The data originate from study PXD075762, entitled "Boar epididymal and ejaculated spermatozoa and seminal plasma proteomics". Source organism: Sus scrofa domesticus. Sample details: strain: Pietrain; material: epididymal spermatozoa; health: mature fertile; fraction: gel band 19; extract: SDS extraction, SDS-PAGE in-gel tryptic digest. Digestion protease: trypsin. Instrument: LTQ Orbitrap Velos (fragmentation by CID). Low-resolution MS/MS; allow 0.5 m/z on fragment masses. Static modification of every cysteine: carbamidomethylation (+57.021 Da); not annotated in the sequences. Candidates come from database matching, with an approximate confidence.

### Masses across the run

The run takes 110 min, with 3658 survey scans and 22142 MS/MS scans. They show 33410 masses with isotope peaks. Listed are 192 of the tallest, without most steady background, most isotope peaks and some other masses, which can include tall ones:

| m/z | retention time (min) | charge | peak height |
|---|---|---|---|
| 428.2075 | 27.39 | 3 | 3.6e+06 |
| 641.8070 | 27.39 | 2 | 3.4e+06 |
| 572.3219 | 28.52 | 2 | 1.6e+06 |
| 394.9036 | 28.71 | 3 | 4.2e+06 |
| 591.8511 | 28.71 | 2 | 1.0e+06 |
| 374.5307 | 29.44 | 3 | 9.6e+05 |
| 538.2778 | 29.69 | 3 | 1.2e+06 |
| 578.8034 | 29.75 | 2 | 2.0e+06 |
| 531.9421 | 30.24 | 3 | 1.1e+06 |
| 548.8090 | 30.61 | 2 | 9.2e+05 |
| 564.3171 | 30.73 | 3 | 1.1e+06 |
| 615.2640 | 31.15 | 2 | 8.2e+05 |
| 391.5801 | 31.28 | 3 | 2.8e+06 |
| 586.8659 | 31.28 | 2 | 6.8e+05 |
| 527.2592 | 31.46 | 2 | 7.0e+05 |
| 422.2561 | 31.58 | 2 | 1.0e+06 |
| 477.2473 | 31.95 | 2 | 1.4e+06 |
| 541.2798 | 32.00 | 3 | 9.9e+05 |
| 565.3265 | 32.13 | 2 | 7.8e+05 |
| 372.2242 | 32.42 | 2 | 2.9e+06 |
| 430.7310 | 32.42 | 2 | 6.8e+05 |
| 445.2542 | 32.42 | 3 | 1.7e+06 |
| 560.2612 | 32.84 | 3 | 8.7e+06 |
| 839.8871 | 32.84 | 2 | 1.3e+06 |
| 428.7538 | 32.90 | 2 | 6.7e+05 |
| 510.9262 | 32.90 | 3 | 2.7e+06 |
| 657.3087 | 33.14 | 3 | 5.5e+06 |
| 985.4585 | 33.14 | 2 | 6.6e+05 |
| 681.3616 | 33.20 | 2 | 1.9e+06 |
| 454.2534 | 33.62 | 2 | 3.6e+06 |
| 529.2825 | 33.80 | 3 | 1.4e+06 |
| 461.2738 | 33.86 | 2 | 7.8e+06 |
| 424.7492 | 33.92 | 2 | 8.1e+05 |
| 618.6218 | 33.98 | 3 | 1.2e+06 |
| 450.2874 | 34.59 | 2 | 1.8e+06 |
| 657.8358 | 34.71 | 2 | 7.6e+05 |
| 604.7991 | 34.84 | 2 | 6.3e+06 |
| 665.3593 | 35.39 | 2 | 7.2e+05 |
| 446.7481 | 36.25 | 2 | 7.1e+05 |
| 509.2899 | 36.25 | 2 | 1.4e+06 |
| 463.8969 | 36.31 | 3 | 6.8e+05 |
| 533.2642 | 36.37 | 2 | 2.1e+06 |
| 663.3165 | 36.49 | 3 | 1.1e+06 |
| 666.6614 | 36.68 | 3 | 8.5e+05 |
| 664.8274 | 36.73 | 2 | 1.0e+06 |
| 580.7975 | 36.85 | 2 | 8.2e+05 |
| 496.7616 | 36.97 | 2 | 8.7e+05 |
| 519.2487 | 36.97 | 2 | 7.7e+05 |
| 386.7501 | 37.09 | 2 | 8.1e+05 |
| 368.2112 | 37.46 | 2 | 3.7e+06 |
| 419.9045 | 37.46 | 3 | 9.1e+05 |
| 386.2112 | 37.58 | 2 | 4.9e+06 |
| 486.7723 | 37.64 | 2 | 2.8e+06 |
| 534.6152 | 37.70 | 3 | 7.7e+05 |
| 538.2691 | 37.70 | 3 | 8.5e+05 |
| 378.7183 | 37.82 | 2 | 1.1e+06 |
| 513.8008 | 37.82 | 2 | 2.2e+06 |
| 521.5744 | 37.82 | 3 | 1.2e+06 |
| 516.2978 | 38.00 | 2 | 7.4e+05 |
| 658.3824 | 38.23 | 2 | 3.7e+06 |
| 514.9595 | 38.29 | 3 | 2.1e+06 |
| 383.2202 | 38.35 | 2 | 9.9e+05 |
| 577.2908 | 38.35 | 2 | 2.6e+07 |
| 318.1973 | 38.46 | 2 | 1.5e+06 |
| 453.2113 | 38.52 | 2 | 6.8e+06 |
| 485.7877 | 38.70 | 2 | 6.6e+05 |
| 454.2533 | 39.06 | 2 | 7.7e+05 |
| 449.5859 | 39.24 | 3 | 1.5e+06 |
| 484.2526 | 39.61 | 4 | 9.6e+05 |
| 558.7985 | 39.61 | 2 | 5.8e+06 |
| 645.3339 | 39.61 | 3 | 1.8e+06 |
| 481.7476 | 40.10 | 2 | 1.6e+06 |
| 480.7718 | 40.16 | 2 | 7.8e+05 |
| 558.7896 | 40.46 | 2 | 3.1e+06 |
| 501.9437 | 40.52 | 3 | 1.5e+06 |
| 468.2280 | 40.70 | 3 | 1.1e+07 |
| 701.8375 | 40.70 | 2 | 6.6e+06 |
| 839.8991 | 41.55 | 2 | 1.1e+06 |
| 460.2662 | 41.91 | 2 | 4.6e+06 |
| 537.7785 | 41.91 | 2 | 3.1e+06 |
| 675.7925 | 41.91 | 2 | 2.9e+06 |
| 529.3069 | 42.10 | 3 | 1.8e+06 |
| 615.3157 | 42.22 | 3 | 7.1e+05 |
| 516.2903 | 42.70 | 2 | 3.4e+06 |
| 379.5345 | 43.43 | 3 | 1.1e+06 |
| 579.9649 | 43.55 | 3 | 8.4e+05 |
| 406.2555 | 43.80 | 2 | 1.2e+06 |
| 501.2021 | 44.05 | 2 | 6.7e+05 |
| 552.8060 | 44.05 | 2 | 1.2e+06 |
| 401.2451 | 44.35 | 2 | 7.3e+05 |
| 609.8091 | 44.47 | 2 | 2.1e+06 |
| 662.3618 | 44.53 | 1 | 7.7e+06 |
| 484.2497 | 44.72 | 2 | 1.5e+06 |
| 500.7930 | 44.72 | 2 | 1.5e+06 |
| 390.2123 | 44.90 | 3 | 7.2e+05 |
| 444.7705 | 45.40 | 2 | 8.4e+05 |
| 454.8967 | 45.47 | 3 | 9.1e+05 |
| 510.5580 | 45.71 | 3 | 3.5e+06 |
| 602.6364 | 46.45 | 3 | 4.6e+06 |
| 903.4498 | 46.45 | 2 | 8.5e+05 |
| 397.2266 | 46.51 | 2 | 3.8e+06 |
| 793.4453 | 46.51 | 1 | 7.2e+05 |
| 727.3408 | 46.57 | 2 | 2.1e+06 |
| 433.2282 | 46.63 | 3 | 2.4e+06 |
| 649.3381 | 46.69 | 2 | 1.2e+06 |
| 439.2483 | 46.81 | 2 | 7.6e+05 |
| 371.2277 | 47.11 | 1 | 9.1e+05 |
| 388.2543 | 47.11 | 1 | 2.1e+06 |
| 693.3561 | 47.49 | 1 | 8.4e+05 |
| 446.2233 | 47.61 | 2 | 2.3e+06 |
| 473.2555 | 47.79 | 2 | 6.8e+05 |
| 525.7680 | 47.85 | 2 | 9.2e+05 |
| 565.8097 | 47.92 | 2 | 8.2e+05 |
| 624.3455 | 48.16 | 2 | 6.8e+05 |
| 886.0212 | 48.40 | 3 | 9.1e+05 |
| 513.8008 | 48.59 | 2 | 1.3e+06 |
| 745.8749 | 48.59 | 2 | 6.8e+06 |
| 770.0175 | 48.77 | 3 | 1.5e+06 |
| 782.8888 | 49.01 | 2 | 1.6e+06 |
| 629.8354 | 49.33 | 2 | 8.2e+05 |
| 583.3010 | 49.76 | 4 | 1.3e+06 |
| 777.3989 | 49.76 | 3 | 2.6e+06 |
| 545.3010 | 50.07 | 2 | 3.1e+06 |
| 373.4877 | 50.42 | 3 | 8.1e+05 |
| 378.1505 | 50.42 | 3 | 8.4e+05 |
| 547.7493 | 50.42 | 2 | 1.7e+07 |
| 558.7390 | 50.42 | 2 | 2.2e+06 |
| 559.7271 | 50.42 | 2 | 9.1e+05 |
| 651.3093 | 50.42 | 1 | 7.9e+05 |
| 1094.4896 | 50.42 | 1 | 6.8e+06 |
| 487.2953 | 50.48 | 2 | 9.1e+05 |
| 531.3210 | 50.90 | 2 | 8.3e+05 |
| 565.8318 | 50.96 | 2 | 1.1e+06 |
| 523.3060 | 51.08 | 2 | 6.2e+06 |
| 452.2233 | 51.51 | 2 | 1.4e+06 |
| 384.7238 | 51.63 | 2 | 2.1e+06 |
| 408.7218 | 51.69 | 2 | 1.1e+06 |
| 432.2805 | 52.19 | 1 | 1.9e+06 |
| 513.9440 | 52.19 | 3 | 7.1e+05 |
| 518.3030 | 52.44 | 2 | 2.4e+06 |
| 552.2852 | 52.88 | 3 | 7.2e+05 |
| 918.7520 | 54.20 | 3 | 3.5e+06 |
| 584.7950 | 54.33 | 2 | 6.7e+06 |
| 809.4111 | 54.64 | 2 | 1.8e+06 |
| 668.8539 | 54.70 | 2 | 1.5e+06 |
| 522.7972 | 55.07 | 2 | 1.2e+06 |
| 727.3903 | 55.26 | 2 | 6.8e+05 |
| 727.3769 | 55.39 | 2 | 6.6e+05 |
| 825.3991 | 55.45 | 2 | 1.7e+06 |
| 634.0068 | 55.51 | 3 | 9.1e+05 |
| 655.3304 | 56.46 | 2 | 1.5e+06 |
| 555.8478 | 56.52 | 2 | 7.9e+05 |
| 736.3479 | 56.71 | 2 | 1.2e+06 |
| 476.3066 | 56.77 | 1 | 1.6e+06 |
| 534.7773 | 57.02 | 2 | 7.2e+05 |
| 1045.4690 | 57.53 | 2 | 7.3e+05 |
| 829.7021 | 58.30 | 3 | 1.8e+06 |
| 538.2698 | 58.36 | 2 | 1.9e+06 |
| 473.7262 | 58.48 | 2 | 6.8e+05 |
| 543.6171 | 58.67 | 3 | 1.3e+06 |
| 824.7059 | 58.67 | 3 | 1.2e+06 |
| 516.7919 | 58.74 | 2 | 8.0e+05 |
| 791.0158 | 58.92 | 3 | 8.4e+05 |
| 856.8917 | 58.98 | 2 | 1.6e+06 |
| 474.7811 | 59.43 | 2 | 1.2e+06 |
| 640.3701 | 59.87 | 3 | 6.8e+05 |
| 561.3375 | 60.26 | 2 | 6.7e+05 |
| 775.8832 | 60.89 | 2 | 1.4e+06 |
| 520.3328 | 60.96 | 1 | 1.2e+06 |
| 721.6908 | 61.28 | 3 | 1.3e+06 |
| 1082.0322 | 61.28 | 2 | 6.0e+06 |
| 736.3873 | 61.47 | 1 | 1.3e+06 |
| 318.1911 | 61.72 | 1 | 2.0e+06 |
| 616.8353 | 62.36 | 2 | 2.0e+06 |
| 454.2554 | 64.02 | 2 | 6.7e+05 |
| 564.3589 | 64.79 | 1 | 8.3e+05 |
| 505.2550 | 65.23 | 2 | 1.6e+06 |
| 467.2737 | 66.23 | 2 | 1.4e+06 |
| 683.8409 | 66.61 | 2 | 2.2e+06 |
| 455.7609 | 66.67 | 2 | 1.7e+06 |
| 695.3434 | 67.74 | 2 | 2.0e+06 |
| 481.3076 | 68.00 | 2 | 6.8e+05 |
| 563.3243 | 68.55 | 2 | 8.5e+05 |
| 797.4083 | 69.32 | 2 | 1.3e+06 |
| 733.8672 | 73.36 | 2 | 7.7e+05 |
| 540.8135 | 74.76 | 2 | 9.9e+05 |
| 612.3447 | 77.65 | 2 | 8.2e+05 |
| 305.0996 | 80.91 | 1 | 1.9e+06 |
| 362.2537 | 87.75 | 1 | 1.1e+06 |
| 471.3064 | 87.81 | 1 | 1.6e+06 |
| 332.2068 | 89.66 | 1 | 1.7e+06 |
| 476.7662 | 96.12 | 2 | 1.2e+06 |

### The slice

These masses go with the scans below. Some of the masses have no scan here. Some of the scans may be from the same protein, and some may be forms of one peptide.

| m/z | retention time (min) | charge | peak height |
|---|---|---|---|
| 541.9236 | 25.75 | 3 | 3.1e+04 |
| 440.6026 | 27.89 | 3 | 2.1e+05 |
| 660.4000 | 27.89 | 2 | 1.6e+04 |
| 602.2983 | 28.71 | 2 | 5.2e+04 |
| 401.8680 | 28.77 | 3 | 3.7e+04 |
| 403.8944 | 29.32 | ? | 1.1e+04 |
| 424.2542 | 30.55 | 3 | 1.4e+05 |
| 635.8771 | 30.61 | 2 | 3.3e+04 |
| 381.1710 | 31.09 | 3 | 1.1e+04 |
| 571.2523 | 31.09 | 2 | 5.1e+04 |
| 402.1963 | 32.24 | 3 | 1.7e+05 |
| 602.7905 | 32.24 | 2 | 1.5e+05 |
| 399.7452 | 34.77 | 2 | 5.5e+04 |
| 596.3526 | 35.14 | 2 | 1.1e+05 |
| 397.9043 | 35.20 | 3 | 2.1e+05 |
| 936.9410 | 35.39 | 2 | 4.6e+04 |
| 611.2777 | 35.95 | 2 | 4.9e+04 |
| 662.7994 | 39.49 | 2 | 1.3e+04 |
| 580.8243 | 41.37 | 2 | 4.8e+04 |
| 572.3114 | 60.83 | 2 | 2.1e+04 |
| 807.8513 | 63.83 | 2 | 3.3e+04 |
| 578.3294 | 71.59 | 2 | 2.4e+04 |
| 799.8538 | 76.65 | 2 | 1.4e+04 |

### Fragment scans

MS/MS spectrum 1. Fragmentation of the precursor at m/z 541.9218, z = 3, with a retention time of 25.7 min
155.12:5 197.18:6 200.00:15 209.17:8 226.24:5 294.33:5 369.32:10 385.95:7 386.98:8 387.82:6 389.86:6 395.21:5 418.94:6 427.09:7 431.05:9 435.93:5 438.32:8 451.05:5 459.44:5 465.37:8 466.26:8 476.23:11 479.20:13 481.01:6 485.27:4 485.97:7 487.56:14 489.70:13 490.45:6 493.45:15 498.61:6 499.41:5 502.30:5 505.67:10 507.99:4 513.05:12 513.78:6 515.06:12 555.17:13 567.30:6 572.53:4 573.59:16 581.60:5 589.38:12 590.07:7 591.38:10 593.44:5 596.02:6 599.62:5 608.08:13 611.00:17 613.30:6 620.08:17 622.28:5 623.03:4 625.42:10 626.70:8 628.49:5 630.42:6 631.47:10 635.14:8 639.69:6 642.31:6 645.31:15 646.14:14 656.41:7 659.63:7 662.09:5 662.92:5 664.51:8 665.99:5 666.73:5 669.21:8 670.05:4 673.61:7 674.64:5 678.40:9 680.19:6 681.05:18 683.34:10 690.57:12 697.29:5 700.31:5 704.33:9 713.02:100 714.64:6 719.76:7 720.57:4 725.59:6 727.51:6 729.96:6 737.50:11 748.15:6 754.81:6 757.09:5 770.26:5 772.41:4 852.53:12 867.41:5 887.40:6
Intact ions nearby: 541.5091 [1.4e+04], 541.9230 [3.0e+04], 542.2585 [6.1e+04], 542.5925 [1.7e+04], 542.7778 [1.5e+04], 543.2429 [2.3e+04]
Proposed peptides:
1) AKWEAWN(+0.98)GNKGM(+15.99)SK (confidence 0.95)
Ions assigned: 713.02 = y12++, 620.08 = y11++, 200.00 = b2+, 493.45 = b13+++, 555.17 = y10++, 515.06 = b4+, 852.53 = y8+, 737.50 = y7+, 369.32 = y7++, 386.98 = b6++, 438.32 = y4+, 887.40 = b7+, 772.41 = b6+

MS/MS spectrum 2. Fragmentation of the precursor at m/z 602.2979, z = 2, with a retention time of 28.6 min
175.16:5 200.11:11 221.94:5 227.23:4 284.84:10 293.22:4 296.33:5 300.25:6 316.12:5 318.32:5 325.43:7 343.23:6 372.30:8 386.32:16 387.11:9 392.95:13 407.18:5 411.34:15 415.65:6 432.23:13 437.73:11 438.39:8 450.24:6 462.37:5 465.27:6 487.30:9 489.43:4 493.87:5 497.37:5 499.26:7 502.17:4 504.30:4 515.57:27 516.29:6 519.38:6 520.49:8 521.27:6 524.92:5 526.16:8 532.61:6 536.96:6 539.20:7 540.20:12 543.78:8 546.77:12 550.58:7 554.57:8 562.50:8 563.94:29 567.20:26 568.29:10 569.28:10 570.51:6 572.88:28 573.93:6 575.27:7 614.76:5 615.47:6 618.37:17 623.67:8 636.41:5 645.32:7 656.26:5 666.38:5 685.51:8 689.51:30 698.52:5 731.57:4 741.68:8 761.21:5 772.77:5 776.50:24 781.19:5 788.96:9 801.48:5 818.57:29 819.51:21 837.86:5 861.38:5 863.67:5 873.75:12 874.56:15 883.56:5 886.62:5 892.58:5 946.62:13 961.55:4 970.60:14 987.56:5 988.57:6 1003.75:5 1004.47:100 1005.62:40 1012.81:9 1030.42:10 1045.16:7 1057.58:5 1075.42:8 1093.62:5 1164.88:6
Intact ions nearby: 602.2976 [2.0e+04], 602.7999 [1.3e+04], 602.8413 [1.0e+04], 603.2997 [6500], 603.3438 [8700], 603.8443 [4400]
Proposed peptides:
1) AKWEAWNGNK (confidence 0.99)
Ions assigned: 1004.47 = y8+, 1005.62 = y8+ M+1, 689.51 = y6+, 818.57 = y7+, 515.57 = b4+, 567.20 = y9++, 618.37 = y5+, 386.32 = b3+, 432.23 = y4+, 200.11 = b2+, 569.28 = b5-NH3+, 487.30 = a4+, 300.25 = y3-H2O+, 886.62 = b7+, 1057.58 = b9+, 318.32 = y3+, 801.48 = y7-NH3+, 987.56 = y8-NH3+, 497.37 = b4-H2O+

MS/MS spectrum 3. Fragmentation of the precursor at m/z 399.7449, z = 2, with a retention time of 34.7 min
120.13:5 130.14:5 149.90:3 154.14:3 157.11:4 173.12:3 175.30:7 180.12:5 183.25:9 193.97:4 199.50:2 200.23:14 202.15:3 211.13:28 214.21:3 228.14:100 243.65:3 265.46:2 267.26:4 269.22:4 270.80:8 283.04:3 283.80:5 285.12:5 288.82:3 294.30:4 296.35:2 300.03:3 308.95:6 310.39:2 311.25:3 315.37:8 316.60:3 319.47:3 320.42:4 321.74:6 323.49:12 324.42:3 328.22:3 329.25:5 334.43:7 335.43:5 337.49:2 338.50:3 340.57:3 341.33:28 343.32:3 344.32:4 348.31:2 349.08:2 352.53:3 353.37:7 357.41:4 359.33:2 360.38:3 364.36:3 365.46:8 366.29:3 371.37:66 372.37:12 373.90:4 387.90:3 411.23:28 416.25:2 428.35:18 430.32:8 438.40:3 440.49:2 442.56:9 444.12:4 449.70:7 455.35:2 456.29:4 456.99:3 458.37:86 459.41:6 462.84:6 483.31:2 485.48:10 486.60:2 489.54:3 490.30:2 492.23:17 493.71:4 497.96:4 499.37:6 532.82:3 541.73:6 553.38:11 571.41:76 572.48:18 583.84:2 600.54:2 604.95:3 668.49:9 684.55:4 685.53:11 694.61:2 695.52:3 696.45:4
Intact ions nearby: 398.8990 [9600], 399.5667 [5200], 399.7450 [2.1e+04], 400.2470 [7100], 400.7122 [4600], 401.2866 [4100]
Proposed peptides:
1) LNLSPVR (confidence 0.98)
Ions assigned: 228.14 = b2+, 458.37 = y4+, 571.41 = y5+, 371.37 = y3+, 411.23 = b4-NH3+, 341.33 = b3+, 211.13 = b2-NH3+, 428.35 = b4+, 572.48 = y5+ M+1, 200.23 = a2+, 372.37 = y3+ M+1, 685.53 = y6+, 668.49 = y6-NH3+, 175.30 = y1+, 353.37 = y3-H2O+, 459.41 = y4+ M+1

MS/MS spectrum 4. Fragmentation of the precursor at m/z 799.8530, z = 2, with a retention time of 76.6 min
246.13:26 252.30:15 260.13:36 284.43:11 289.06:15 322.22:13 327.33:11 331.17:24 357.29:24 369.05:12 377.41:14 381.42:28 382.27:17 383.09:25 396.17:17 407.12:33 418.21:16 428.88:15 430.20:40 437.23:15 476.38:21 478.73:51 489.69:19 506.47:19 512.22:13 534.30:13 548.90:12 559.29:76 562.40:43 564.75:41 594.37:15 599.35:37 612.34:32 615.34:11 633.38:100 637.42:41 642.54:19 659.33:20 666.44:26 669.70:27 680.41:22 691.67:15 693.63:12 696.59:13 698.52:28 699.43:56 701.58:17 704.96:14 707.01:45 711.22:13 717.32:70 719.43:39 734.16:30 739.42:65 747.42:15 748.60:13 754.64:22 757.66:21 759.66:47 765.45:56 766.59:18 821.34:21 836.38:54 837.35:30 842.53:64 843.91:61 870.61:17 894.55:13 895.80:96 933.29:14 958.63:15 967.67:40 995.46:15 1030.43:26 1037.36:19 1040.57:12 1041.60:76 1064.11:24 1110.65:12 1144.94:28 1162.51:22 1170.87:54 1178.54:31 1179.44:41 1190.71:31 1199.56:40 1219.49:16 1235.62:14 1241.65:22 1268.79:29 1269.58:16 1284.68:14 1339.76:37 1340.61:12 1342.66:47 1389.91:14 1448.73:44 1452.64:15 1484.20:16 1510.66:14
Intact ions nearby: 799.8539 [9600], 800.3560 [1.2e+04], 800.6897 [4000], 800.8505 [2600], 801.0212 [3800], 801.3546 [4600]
Proposed peptides:
1) (+42.01)-CQVEFEMACAAIK (confidence 0.90)
Ions assigned: 633.38 = y6+, 559.29 = b4+, 562.40 = y5+, 1179.44 = b9-H2O+, 430.20 = b3+, 260.13 = y2+, 1268.79 = y11+, 331.17 = b2+ or y3+, 1037.36 = b8+, 1452.64 = b12+, 747.42 = y7-NH3+, 1040.57 = y9+

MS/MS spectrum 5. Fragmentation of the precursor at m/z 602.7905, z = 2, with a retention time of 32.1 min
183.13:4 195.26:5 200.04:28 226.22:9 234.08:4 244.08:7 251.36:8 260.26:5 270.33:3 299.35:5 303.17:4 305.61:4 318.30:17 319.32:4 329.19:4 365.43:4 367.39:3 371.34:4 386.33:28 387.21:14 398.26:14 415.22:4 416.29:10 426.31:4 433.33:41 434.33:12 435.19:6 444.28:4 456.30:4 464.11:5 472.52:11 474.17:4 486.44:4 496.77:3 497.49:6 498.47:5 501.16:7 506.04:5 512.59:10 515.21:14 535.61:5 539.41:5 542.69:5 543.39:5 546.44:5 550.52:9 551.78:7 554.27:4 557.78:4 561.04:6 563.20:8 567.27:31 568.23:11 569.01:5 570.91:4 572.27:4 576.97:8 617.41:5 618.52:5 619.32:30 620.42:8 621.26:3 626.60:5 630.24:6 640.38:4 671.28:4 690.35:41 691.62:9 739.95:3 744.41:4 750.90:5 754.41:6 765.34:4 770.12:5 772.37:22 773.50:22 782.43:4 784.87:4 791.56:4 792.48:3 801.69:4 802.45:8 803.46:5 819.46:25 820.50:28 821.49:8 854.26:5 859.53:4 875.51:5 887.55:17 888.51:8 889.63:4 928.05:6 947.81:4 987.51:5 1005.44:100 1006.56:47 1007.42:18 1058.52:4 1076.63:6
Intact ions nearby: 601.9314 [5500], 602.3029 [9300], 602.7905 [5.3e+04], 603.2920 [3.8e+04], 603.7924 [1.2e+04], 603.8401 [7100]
Compared with scan 2, the neutral mass is about 0.99 Da heavier. Shared peaks include that scan's b2+, b3+, b4+, y3+ and y9++.
Proposed peptides:
1) AKWEAWN(+0.98)GNK (confidence 0.98)
Ions assigned: 1005.44 = y8+, 1006.56 = y8+ M+1, 690.35 = y6+, 433.33 = y4+, 567.27 = y9++, 619.32 = y5+, 200.04 = b2+, 386.33 = b3+, 819.46 = y7+, 772.37 = b6+, 887.55 = b7+, 318.30 = y3+, 515.21 = b4+, 434.33 = y4+ M+1, 416.29 = y4-NH3+, 620.42 = y5+ M+1, 888.51 = b7+ M+1, 754.41 = b6-H2O+, 987.51 = y8-H2O+, 183.13 = b2-NH3+, 415.22 = y4-H2O+, 1058.52 = b9+

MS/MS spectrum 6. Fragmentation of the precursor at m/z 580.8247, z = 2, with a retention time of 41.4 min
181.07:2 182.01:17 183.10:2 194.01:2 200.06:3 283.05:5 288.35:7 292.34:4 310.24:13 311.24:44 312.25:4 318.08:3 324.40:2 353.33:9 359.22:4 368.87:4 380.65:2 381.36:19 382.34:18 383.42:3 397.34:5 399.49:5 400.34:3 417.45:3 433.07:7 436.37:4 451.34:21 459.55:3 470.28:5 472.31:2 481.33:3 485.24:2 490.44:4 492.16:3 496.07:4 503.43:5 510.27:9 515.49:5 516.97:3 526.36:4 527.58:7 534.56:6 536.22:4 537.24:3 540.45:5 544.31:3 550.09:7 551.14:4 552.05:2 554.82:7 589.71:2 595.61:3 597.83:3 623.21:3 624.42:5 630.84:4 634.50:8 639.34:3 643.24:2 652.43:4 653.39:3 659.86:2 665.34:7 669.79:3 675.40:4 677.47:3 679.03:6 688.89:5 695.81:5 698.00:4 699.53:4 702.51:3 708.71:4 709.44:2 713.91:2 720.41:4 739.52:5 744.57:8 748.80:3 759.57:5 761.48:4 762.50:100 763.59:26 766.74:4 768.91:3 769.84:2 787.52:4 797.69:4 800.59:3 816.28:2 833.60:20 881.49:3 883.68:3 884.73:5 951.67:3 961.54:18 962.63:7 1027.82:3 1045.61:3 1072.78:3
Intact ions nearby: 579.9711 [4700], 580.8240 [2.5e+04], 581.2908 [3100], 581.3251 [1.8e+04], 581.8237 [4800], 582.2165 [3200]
Proposed peptides:
1) QAQAPTIYLR (confidence 0.99)
Ions assigned: 762.50 = y6+, 311.24 = b3-NH3+, 763.59 = y6+ M+1, 451.34 = y3+, 833.60 = y7+, 381.36 = b4-H2O+, 961.54 = y8+, 182.01 = b2-H2O+, 310.24 = b3-H2O+, 962.63 = y8+ M+1, 288.35 = y2+, 200.06 = b2+

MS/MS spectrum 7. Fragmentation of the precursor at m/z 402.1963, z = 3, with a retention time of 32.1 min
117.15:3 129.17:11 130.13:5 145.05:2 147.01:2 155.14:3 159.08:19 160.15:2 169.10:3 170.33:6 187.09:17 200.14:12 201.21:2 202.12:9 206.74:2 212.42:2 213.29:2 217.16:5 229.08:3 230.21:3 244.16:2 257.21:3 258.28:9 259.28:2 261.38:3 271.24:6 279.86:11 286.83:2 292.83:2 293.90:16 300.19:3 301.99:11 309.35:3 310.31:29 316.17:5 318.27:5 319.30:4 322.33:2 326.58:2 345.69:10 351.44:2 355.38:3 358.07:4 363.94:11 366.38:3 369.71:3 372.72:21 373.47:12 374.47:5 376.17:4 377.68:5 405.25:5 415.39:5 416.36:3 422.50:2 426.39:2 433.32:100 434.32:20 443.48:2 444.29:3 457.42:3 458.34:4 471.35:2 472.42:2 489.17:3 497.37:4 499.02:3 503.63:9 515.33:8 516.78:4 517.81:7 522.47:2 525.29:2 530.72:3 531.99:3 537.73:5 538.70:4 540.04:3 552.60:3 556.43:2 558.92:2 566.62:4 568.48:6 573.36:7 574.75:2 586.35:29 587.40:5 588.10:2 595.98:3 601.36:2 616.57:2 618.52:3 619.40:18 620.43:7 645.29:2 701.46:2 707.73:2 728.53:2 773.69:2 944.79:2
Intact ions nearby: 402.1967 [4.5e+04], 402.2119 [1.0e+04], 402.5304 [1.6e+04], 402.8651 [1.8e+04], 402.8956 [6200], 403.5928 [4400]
The same neutral mass as scan 5, in a different charge state and at about the same time. Recurring here: scan 5's b2+, b4+, y3+, y4+ and y5+.
Proposed peptides:
1) AKWEAWN(+0.98)GNK (confidence 0.95)
Ions assigned: 433.32 = y4+, 586.35 = b5+, 310.31 = y5++, 434.32 = y4+ M+1, 159.08 = W immonium, 619.40 = y5+, 293.90 = b5++, 200.14 = b2+, 129.17 = y1-H2O+, 345.69 = y6++, 258.28 = b4++, 503.63 = y8++, 515.33 = b4+, 620.43 = y5+ M+1, 587.40 = b5+ M+1, 318.27 = y3+

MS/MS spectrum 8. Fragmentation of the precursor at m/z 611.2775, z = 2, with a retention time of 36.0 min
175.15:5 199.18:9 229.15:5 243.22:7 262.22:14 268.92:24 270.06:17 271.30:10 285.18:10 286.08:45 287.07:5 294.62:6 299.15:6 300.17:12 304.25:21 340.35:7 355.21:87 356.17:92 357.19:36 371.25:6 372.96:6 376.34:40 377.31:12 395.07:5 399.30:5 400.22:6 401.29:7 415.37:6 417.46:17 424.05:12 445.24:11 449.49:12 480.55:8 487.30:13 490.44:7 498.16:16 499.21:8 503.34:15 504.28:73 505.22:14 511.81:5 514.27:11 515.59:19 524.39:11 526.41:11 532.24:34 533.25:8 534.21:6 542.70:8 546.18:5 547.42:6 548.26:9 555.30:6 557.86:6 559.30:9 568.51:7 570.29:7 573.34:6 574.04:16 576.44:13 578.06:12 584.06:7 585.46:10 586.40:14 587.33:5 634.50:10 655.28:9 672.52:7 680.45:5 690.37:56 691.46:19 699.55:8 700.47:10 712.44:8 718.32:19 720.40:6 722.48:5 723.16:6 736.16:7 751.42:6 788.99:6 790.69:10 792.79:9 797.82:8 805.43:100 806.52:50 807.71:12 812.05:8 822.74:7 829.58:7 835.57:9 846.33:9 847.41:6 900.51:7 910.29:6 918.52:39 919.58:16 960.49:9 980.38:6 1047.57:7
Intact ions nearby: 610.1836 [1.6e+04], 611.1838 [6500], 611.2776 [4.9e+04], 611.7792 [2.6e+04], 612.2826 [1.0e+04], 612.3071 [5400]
Proposed peptides:
1) SSELDWQNSR (confidence 0.99)
Ions assigned: 805.43 = y6+, 504.28 = y4+, 690.37 = y5+, 806.52 = y6+ M+1, 286.08 = b3-H2O+, 376.34 = y3+, 918.52 = y7+, 532.24 = b5+, 304.25 = b3+, 718.32 = b6+, 691.46 = y5+ M+1, 919.58 = y7+ M+1, 262.22 = y2+, 505.22 = y4+ M+1, 487.30 = y4-NH3+, 377.31 = y3+ M+1, 514.27 = b5-H2O+, 524.39 = y8++, 846.33 = b7+, 960.49 = b8+, 533.25 = b5+ M+1, 900.51 = y7-H2O+, 847.41 = b7+ M+1, 399.30 = b4-H2O+

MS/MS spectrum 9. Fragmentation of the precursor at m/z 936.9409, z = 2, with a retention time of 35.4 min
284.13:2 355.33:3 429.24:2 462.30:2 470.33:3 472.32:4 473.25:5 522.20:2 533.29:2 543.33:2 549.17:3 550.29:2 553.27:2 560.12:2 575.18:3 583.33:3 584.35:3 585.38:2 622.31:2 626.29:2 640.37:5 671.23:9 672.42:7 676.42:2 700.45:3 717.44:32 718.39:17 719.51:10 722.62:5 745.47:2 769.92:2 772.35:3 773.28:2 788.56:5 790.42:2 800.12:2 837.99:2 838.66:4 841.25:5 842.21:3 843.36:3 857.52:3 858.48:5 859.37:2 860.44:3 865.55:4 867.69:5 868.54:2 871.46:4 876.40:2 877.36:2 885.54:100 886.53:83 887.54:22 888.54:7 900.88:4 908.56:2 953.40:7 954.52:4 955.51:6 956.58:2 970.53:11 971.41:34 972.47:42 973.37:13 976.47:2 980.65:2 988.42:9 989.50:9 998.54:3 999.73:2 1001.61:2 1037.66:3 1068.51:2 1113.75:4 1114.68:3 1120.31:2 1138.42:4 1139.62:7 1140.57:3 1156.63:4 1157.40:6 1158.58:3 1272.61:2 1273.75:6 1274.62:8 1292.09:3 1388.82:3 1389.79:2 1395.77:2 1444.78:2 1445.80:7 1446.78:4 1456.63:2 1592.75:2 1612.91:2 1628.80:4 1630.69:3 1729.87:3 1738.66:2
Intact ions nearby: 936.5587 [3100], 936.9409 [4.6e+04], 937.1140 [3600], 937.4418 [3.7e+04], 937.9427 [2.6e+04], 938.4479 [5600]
Proposed peptides:
1) QATQGDCNIPAPSATDVK (confidence 0.90)
Ions assigned: 885.54 = y9+, 971.41 = b9-NH3+, 717.44 = y7+, 718.39 = y7+ M+1, 970.53 = b9-H2O+, 988.42 = b9+, 1139.62 = b11-NH3+, 788.56 = y8+, 858.48 = b8-NH3+, 1138.42 = b11-H2O+, 1156.63 = b11+, 857.52 = b8-H2O+, 998.54 = y10+, 583.33 = b6-H2O+, 1140.57 = b11-NH3+ M+1, 700.45 = y7-NH3+, 462.30 = y4+, 533.29 = y5+, 1444.78 = y14+, 1272.61 = y12+, 429.24 = b4+, 980.65 = y10-H2O+, 284.13 = b3-NH3+, 1068.51 = b10-NH3+, 859.37 = b8-NH3+ M+1, 999.73 = y10+ M+1

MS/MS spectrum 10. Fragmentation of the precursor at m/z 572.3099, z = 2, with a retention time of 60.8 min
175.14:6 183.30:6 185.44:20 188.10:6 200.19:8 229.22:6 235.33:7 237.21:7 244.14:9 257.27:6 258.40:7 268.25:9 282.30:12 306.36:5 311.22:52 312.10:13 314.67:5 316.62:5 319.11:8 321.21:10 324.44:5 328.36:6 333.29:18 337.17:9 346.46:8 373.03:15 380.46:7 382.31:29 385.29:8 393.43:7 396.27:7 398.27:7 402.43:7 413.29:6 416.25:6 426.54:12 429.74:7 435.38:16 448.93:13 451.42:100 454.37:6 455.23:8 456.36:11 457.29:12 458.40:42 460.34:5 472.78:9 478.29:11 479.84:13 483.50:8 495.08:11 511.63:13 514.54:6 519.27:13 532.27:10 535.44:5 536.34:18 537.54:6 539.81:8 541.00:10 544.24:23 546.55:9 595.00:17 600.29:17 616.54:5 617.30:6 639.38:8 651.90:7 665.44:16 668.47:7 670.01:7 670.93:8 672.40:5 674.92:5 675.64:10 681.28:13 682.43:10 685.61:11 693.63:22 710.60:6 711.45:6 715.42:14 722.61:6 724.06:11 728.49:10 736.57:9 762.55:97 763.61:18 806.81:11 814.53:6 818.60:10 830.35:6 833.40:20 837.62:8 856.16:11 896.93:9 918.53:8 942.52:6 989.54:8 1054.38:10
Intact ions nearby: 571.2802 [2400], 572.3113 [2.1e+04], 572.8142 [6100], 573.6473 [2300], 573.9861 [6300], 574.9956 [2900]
Compared with scan 6, the neutral mass is about 17.03 Da lighter. The peaks in common include that scan's y3+, y6+ and y7+. Moved by the same mass: scan 6's b2+ to 183.30.
Proposed peptides:
1) (-17.03)-QAQAPTIYLR (confidence 0.95)
Ions assigned: 451.42 = y3+, 762.55 = y6+, 311.22 = b3+, 382.31 = b4+, 693.63 = b7+, 833.40 = y7+, 333.29 = y5++, 763.61 = y6+ M+1, 665.44 = y5+, 175.14 = y1+, 183.30 = b2+

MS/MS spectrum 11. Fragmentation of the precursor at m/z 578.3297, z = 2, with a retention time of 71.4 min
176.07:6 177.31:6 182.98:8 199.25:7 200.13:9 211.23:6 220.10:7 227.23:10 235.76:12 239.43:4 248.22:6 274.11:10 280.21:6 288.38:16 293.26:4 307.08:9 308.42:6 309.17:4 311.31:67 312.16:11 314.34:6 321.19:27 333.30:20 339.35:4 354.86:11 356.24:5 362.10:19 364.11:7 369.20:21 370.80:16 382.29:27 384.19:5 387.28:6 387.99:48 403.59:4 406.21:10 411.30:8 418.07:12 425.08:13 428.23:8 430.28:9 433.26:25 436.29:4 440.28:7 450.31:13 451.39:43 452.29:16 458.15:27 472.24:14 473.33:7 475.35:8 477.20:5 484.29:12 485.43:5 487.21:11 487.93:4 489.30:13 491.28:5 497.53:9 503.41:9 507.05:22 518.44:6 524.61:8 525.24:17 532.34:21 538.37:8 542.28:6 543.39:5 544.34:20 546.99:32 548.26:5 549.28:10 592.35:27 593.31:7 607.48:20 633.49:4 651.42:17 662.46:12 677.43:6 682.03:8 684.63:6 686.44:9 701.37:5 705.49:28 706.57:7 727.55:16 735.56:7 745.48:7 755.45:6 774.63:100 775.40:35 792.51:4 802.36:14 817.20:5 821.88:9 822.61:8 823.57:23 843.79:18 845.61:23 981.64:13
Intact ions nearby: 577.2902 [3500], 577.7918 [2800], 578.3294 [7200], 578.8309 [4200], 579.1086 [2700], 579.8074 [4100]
Proposed peptides:
1) (-17.03)-QAQAPIIYLR (confidence 0.99)
Ions assigned: 774.63 = y6+, 311.31 = b3+, 387.99 = y6++, 451.39 = y3+, 705.49 = b7+, 592.35 = b6+, 382.29 = b4+, 845.61 = y7+, 452.29 = y3+ M+1, 288.38 = y2+, 981.64 = b9+, 593.31 = b6+ M+1, 706.57 = b7+ M+1, 293.26 = b3-H2O+, 339.35 = y5++

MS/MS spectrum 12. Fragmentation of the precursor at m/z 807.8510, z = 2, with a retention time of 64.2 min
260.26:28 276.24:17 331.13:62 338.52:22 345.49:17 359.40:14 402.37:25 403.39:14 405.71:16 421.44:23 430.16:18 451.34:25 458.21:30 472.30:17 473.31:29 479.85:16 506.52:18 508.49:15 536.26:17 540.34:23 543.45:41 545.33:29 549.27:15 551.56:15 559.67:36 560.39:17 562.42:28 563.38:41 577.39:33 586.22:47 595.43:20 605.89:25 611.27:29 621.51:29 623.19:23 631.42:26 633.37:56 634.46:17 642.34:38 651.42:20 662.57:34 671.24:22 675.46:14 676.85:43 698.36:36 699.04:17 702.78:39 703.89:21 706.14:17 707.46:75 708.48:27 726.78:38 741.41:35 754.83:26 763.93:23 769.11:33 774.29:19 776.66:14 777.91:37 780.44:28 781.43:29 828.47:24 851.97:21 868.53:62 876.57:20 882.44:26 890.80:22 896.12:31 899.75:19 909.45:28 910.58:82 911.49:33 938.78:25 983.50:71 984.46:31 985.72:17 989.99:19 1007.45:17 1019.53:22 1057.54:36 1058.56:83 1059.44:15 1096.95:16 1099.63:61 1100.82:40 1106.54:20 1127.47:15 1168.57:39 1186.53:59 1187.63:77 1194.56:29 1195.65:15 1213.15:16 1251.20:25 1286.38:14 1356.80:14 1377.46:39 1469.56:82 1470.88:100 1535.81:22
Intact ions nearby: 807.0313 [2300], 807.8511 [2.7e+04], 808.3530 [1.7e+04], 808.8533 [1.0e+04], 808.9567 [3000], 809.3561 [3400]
Compared with scan 4, this peptide measures about 16.00 Da heavier. Shared peaks include scan 4's b3+, y2+, y5+ and y6+.
Proposed peptides:
1) (+42.01)-CQVEFEM(+15.99)ACAAIK (confidence 0.90)
Ions assigned: 331.13 = b2+ or y3+, 633.37 = y6+, 545.33 = y5-NH3+, 562.42 = y5+, 260.26 = y2+, 780.44 = y7+, 909.45 = y8+, 402.37 = y4+, 430.16 = b3+, 634.46 = y6+ M+1, 706.14 = b5+

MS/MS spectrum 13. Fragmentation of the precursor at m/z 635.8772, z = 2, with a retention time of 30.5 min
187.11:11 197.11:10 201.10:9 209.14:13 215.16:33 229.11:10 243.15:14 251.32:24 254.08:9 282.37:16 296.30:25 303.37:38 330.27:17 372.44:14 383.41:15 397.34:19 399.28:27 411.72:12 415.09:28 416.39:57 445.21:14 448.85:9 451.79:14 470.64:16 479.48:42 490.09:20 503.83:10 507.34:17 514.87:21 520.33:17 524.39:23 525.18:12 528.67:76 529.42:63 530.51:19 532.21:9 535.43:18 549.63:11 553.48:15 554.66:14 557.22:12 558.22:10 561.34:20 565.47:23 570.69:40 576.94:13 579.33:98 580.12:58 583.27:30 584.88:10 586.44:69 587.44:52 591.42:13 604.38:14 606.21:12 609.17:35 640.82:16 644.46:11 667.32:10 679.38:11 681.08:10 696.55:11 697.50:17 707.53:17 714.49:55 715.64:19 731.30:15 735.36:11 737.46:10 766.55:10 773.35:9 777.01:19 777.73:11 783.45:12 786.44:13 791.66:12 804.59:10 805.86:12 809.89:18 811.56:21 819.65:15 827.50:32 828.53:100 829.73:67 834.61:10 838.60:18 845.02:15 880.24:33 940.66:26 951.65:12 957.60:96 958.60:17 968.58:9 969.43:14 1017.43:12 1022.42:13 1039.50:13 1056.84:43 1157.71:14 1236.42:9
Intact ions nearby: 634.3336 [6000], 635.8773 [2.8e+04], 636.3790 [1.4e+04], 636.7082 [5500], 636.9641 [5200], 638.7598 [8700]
Proposed peptides:
1) ITVENQGILKR (confidence 0.99)
Ions assigned: 828.53 = y7+, 579.33 = y10++, 957.60 = y8+, 586.44 = y5+, 829.73 = y7+ M+1, 416.39 = y3+, 714.49 = y6+, 1056.84 = y9+, 479.48 = y8++, 303.37 = y2+, 215.16 = b2+, 399.28 = y3-NH3+, 296.30 = b3-H2O+, 811.56 = y7-NH3+, 715.64 = y6+ M+1, 958.60 = y8+ M+1, 697.50 = y6-NH3+, 1157.71 = y10+, 187.11 = a2+, 197.11 = b2-H2O+, 968.58 = b9+

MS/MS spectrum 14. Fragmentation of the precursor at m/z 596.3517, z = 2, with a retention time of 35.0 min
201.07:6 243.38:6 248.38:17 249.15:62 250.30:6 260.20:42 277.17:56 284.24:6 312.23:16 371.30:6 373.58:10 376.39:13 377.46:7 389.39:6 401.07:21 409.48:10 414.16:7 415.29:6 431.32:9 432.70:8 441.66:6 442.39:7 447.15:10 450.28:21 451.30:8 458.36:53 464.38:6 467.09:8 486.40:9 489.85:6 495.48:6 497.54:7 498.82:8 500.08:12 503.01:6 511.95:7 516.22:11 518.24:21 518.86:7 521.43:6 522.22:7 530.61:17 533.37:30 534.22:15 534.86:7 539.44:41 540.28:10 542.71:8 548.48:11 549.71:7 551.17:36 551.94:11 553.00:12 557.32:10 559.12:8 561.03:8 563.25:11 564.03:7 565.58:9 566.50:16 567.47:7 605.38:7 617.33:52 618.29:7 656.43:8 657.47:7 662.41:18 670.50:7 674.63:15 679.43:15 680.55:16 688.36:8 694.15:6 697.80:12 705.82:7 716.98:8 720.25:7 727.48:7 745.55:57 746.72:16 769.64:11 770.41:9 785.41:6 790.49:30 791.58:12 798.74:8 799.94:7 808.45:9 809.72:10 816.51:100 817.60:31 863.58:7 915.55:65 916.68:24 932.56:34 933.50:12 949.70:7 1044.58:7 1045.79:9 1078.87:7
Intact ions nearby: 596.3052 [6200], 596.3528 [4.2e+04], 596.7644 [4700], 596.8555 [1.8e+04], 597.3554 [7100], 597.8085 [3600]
Proposed peptides:
1) LYVAKVEELK (confidence 0.99)
Ions assigned: 816.51 = y7+, 915.55 = y8+, 249.15 = a2+, 745.55 = y6+, 277.17 = b2+, 458.36 = y8++, 617.33 = y5+, 260.20 = y2+, 932.56 = b8+, 817.60 = y7+ M+1, 916.68 = y8+ M+1, 518.24 = y4+, 746.72 = y6+ M+1, 933.50 = b8+ M+1, 447.15 = b4+, 557.32 = b5-H2O+, 656.43 = b6-H2O+, 618.29 = y5+ M+1, 727.48 = y6-H2O+, 371.30 = y3-H2O+, 389.39 = y3+, 785.41 = b7-H2O+

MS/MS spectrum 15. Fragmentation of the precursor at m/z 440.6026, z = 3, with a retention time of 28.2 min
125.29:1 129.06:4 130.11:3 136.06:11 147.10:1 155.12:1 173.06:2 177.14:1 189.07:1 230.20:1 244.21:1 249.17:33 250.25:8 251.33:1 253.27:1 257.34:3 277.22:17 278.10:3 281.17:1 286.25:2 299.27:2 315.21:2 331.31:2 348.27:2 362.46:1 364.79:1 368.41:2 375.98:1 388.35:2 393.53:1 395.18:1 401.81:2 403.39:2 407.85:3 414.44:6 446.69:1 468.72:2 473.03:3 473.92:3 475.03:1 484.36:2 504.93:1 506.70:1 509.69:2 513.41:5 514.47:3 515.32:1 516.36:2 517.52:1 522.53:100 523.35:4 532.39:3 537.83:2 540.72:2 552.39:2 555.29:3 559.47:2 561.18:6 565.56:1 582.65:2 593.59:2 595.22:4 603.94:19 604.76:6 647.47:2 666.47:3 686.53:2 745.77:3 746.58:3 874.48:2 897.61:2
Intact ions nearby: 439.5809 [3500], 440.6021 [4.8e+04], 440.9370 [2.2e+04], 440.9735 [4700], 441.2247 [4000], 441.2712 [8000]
Relative to scan 14, this peptide measures about 128.10 Da heavier. The peaks in common include that scan's b2+. Shifted by that mass, divided by the ion's charge: that scan's y2+ to 388.35 (y3+ here), y8++ to 522.53 (y9++ here).
Proposed peptides:
1) LYVAKVEELKK (confidence 0.99)
Ions assigned: 522.53 = y9++, 249.17 = a2+, 603.94 = y10++, 277.22 = b2+, 136.06 = Y immonium, 513.41 = y9-H2O++, 129.06 = y1-H2O+, 473.03 = y8++, 388.35 = y3+

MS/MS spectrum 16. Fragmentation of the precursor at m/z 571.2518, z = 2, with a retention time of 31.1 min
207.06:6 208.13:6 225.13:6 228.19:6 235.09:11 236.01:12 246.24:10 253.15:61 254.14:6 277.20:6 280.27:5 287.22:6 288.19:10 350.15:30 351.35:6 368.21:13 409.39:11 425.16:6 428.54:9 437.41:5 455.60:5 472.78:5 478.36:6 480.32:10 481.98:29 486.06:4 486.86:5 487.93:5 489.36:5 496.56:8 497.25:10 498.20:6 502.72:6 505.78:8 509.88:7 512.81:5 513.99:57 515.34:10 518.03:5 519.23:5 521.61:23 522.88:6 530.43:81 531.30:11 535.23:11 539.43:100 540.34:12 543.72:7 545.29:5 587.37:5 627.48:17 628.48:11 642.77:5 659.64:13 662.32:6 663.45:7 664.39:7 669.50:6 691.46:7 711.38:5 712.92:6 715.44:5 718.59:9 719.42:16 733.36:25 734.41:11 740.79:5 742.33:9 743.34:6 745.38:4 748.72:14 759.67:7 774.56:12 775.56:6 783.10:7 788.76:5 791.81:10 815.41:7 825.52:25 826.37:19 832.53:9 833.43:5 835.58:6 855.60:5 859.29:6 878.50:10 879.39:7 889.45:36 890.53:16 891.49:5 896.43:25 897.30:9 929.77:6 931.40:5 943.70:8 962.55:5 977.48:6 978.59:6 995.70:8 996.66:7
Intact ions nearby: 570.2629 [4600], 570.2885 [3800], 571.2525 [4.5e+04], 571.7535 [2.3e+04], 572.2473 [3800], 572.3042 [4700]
Proposed peptides:
1) DHDM(+15.99)FAYVK (confidence 0.99)
Ions assigned: 253.15 = b2+, 513.99 = y8++, 889.45 = y7+, 350.15 = b3-H2O+, 733.36 = b6+, 896.43 = b7+, 627.48 = y5+, 890.53 = y7+ M+1, 368.21 = b3+, 774.56 = y6+, 409.39 = y3+, 734.41 = b6+ M+1, 235.09 = b2-H2O+, 480.32 = y4+, 497.25 = b4-H2O+, 515.34 = b4+, 246.24 = y2+, 878.50 = b7-H2O+, 897.30 = b7+ M+1, 977.48 = b8-H2O+, 351.35 = b3-H2O+ M+1, 225.13 = a2+, 662.32 = b5+, 775.56 = y6+ M+1, 715.44 = b6-H2O+

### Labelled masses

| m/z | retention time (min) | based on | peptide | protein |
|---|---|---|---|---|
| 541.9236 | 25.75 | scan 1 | AKWEAWN(+0.98)GNKGM(+15.99)SK | Diazepam-binding inhibitor-like 5 (A0A8W4FAB6) |
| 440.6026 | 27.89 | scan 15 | LYVAKVEELKK | Diazepam-binding inhibitor-like 5 (A0A8W4FAB6) |
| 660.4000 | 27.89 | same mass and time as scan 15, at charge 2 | LYVAKVEELKK | Diazepam-binding inhibitor-like 5 (A0A8W4FAB6) |
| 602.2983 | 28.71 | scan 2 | AKWEAWNGNK | Diazepam-binding inhibitor-like 5 (A0A8W4FAB6) |
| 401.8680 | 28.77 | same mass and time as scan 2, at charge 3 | AKWEAWNGNK | Diazepam-binding inhibitor-like 5 (A0A8W4FAB6) |
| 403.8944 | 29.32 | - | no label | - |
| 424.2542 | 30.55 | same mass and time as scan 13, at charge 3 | ITVENQGILKR | CFAP97 domain containing 1 (A0A8D1CGG7) |
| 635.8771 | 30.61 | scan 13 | ITVENQGILKR | CFAP97 domain containing 1 (A0A8D1CGG7) |
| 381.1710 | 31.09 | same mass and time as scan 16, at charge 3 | DHDM(+15.99)FAYVK | NDUFC2 |
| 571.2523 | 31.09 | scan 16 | DHDM(+15.99)FAYVK | NDUFC2 |
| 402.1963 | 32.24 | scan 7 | AKWEAWN(+0.98)GNK | Diazepam-binding inhibitor-like 5 (A0A8W4FAB6) |
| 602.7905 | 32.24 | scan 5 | AKWEAWN(+0.98)GNK | Diazepam-binding inhibitor-like 5 (A0A8W4FAB6) |
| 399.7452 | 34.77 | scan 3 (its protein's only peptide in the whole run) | LNLSPVR | LDL receptor related protein associated protein 1 (A0A8D0T9E3) (rests on one peptide) |
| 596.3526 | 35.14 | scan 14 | LYVAKVEELK | Diazepam-binding inhibitor-like 5 (A0A8W4FAB6) |
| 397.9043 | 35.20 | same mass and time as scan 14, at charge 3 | LYVAKVEELK | Diazepam-binding inhibitor-like 5 (A0A8W4FAB6) |
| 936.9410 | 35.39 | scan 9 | QATQGDCNIPAPSATDVK | Diazepam-binding inhibitor-like 5 (A0A8W4FAB6) |
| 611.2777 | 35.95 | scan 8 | SSELDWQNSR | CFAP97 domain containing 1 (A0A8D1CGG7) |
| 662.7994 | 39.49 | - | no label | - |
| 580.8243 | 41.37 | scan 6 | QAQAPTIYLR | a variant or close relative of Uncharacterized protein (A0A4X1SHG0) |
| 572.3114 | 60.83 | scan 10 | (-17.03)-QAQAPTIYLR | a variant or close relative of Uncharacterized protein (A0A4X1SHG0) |
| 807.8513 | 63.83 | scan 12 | (+42.01)-CQVEFEM(+15.99)ACAAIK | Diazepam-binding inhibitor-like 5 (A0A8W4FAB6) |
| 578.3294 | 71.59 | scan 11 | (-17.03)-QAQAPIIYLR | Uncharacterized protein (A0A4X1SHG0) |
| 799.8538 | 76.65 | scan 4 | (+42.01)-CQVEFEMACAAIK | Diazepam-binding inhibitor-like 5 (A0A8W4FAB6) |

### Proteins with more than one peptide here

- Scans 1, 2, 4, 5, 7, 9, 12, 14 and 15: 6 peptides of Diazepam-binding inhibitor-like 5 (A0A8W4FAB6). These scans cover residues 2-14, 34-51, 54-67 and 73-83 of its 87 residues.
- Scans 6, 10 and 11: 2 peptides of Uncharacterized protein (A0A4X1SHG0) or of its close relatives.
- Scans 8 and 13: 2 peptides of CFAP97 domain containing 1 (A0A8D1CGG7). These scans cover residues 118-128 and 140-149 of its 164 residues.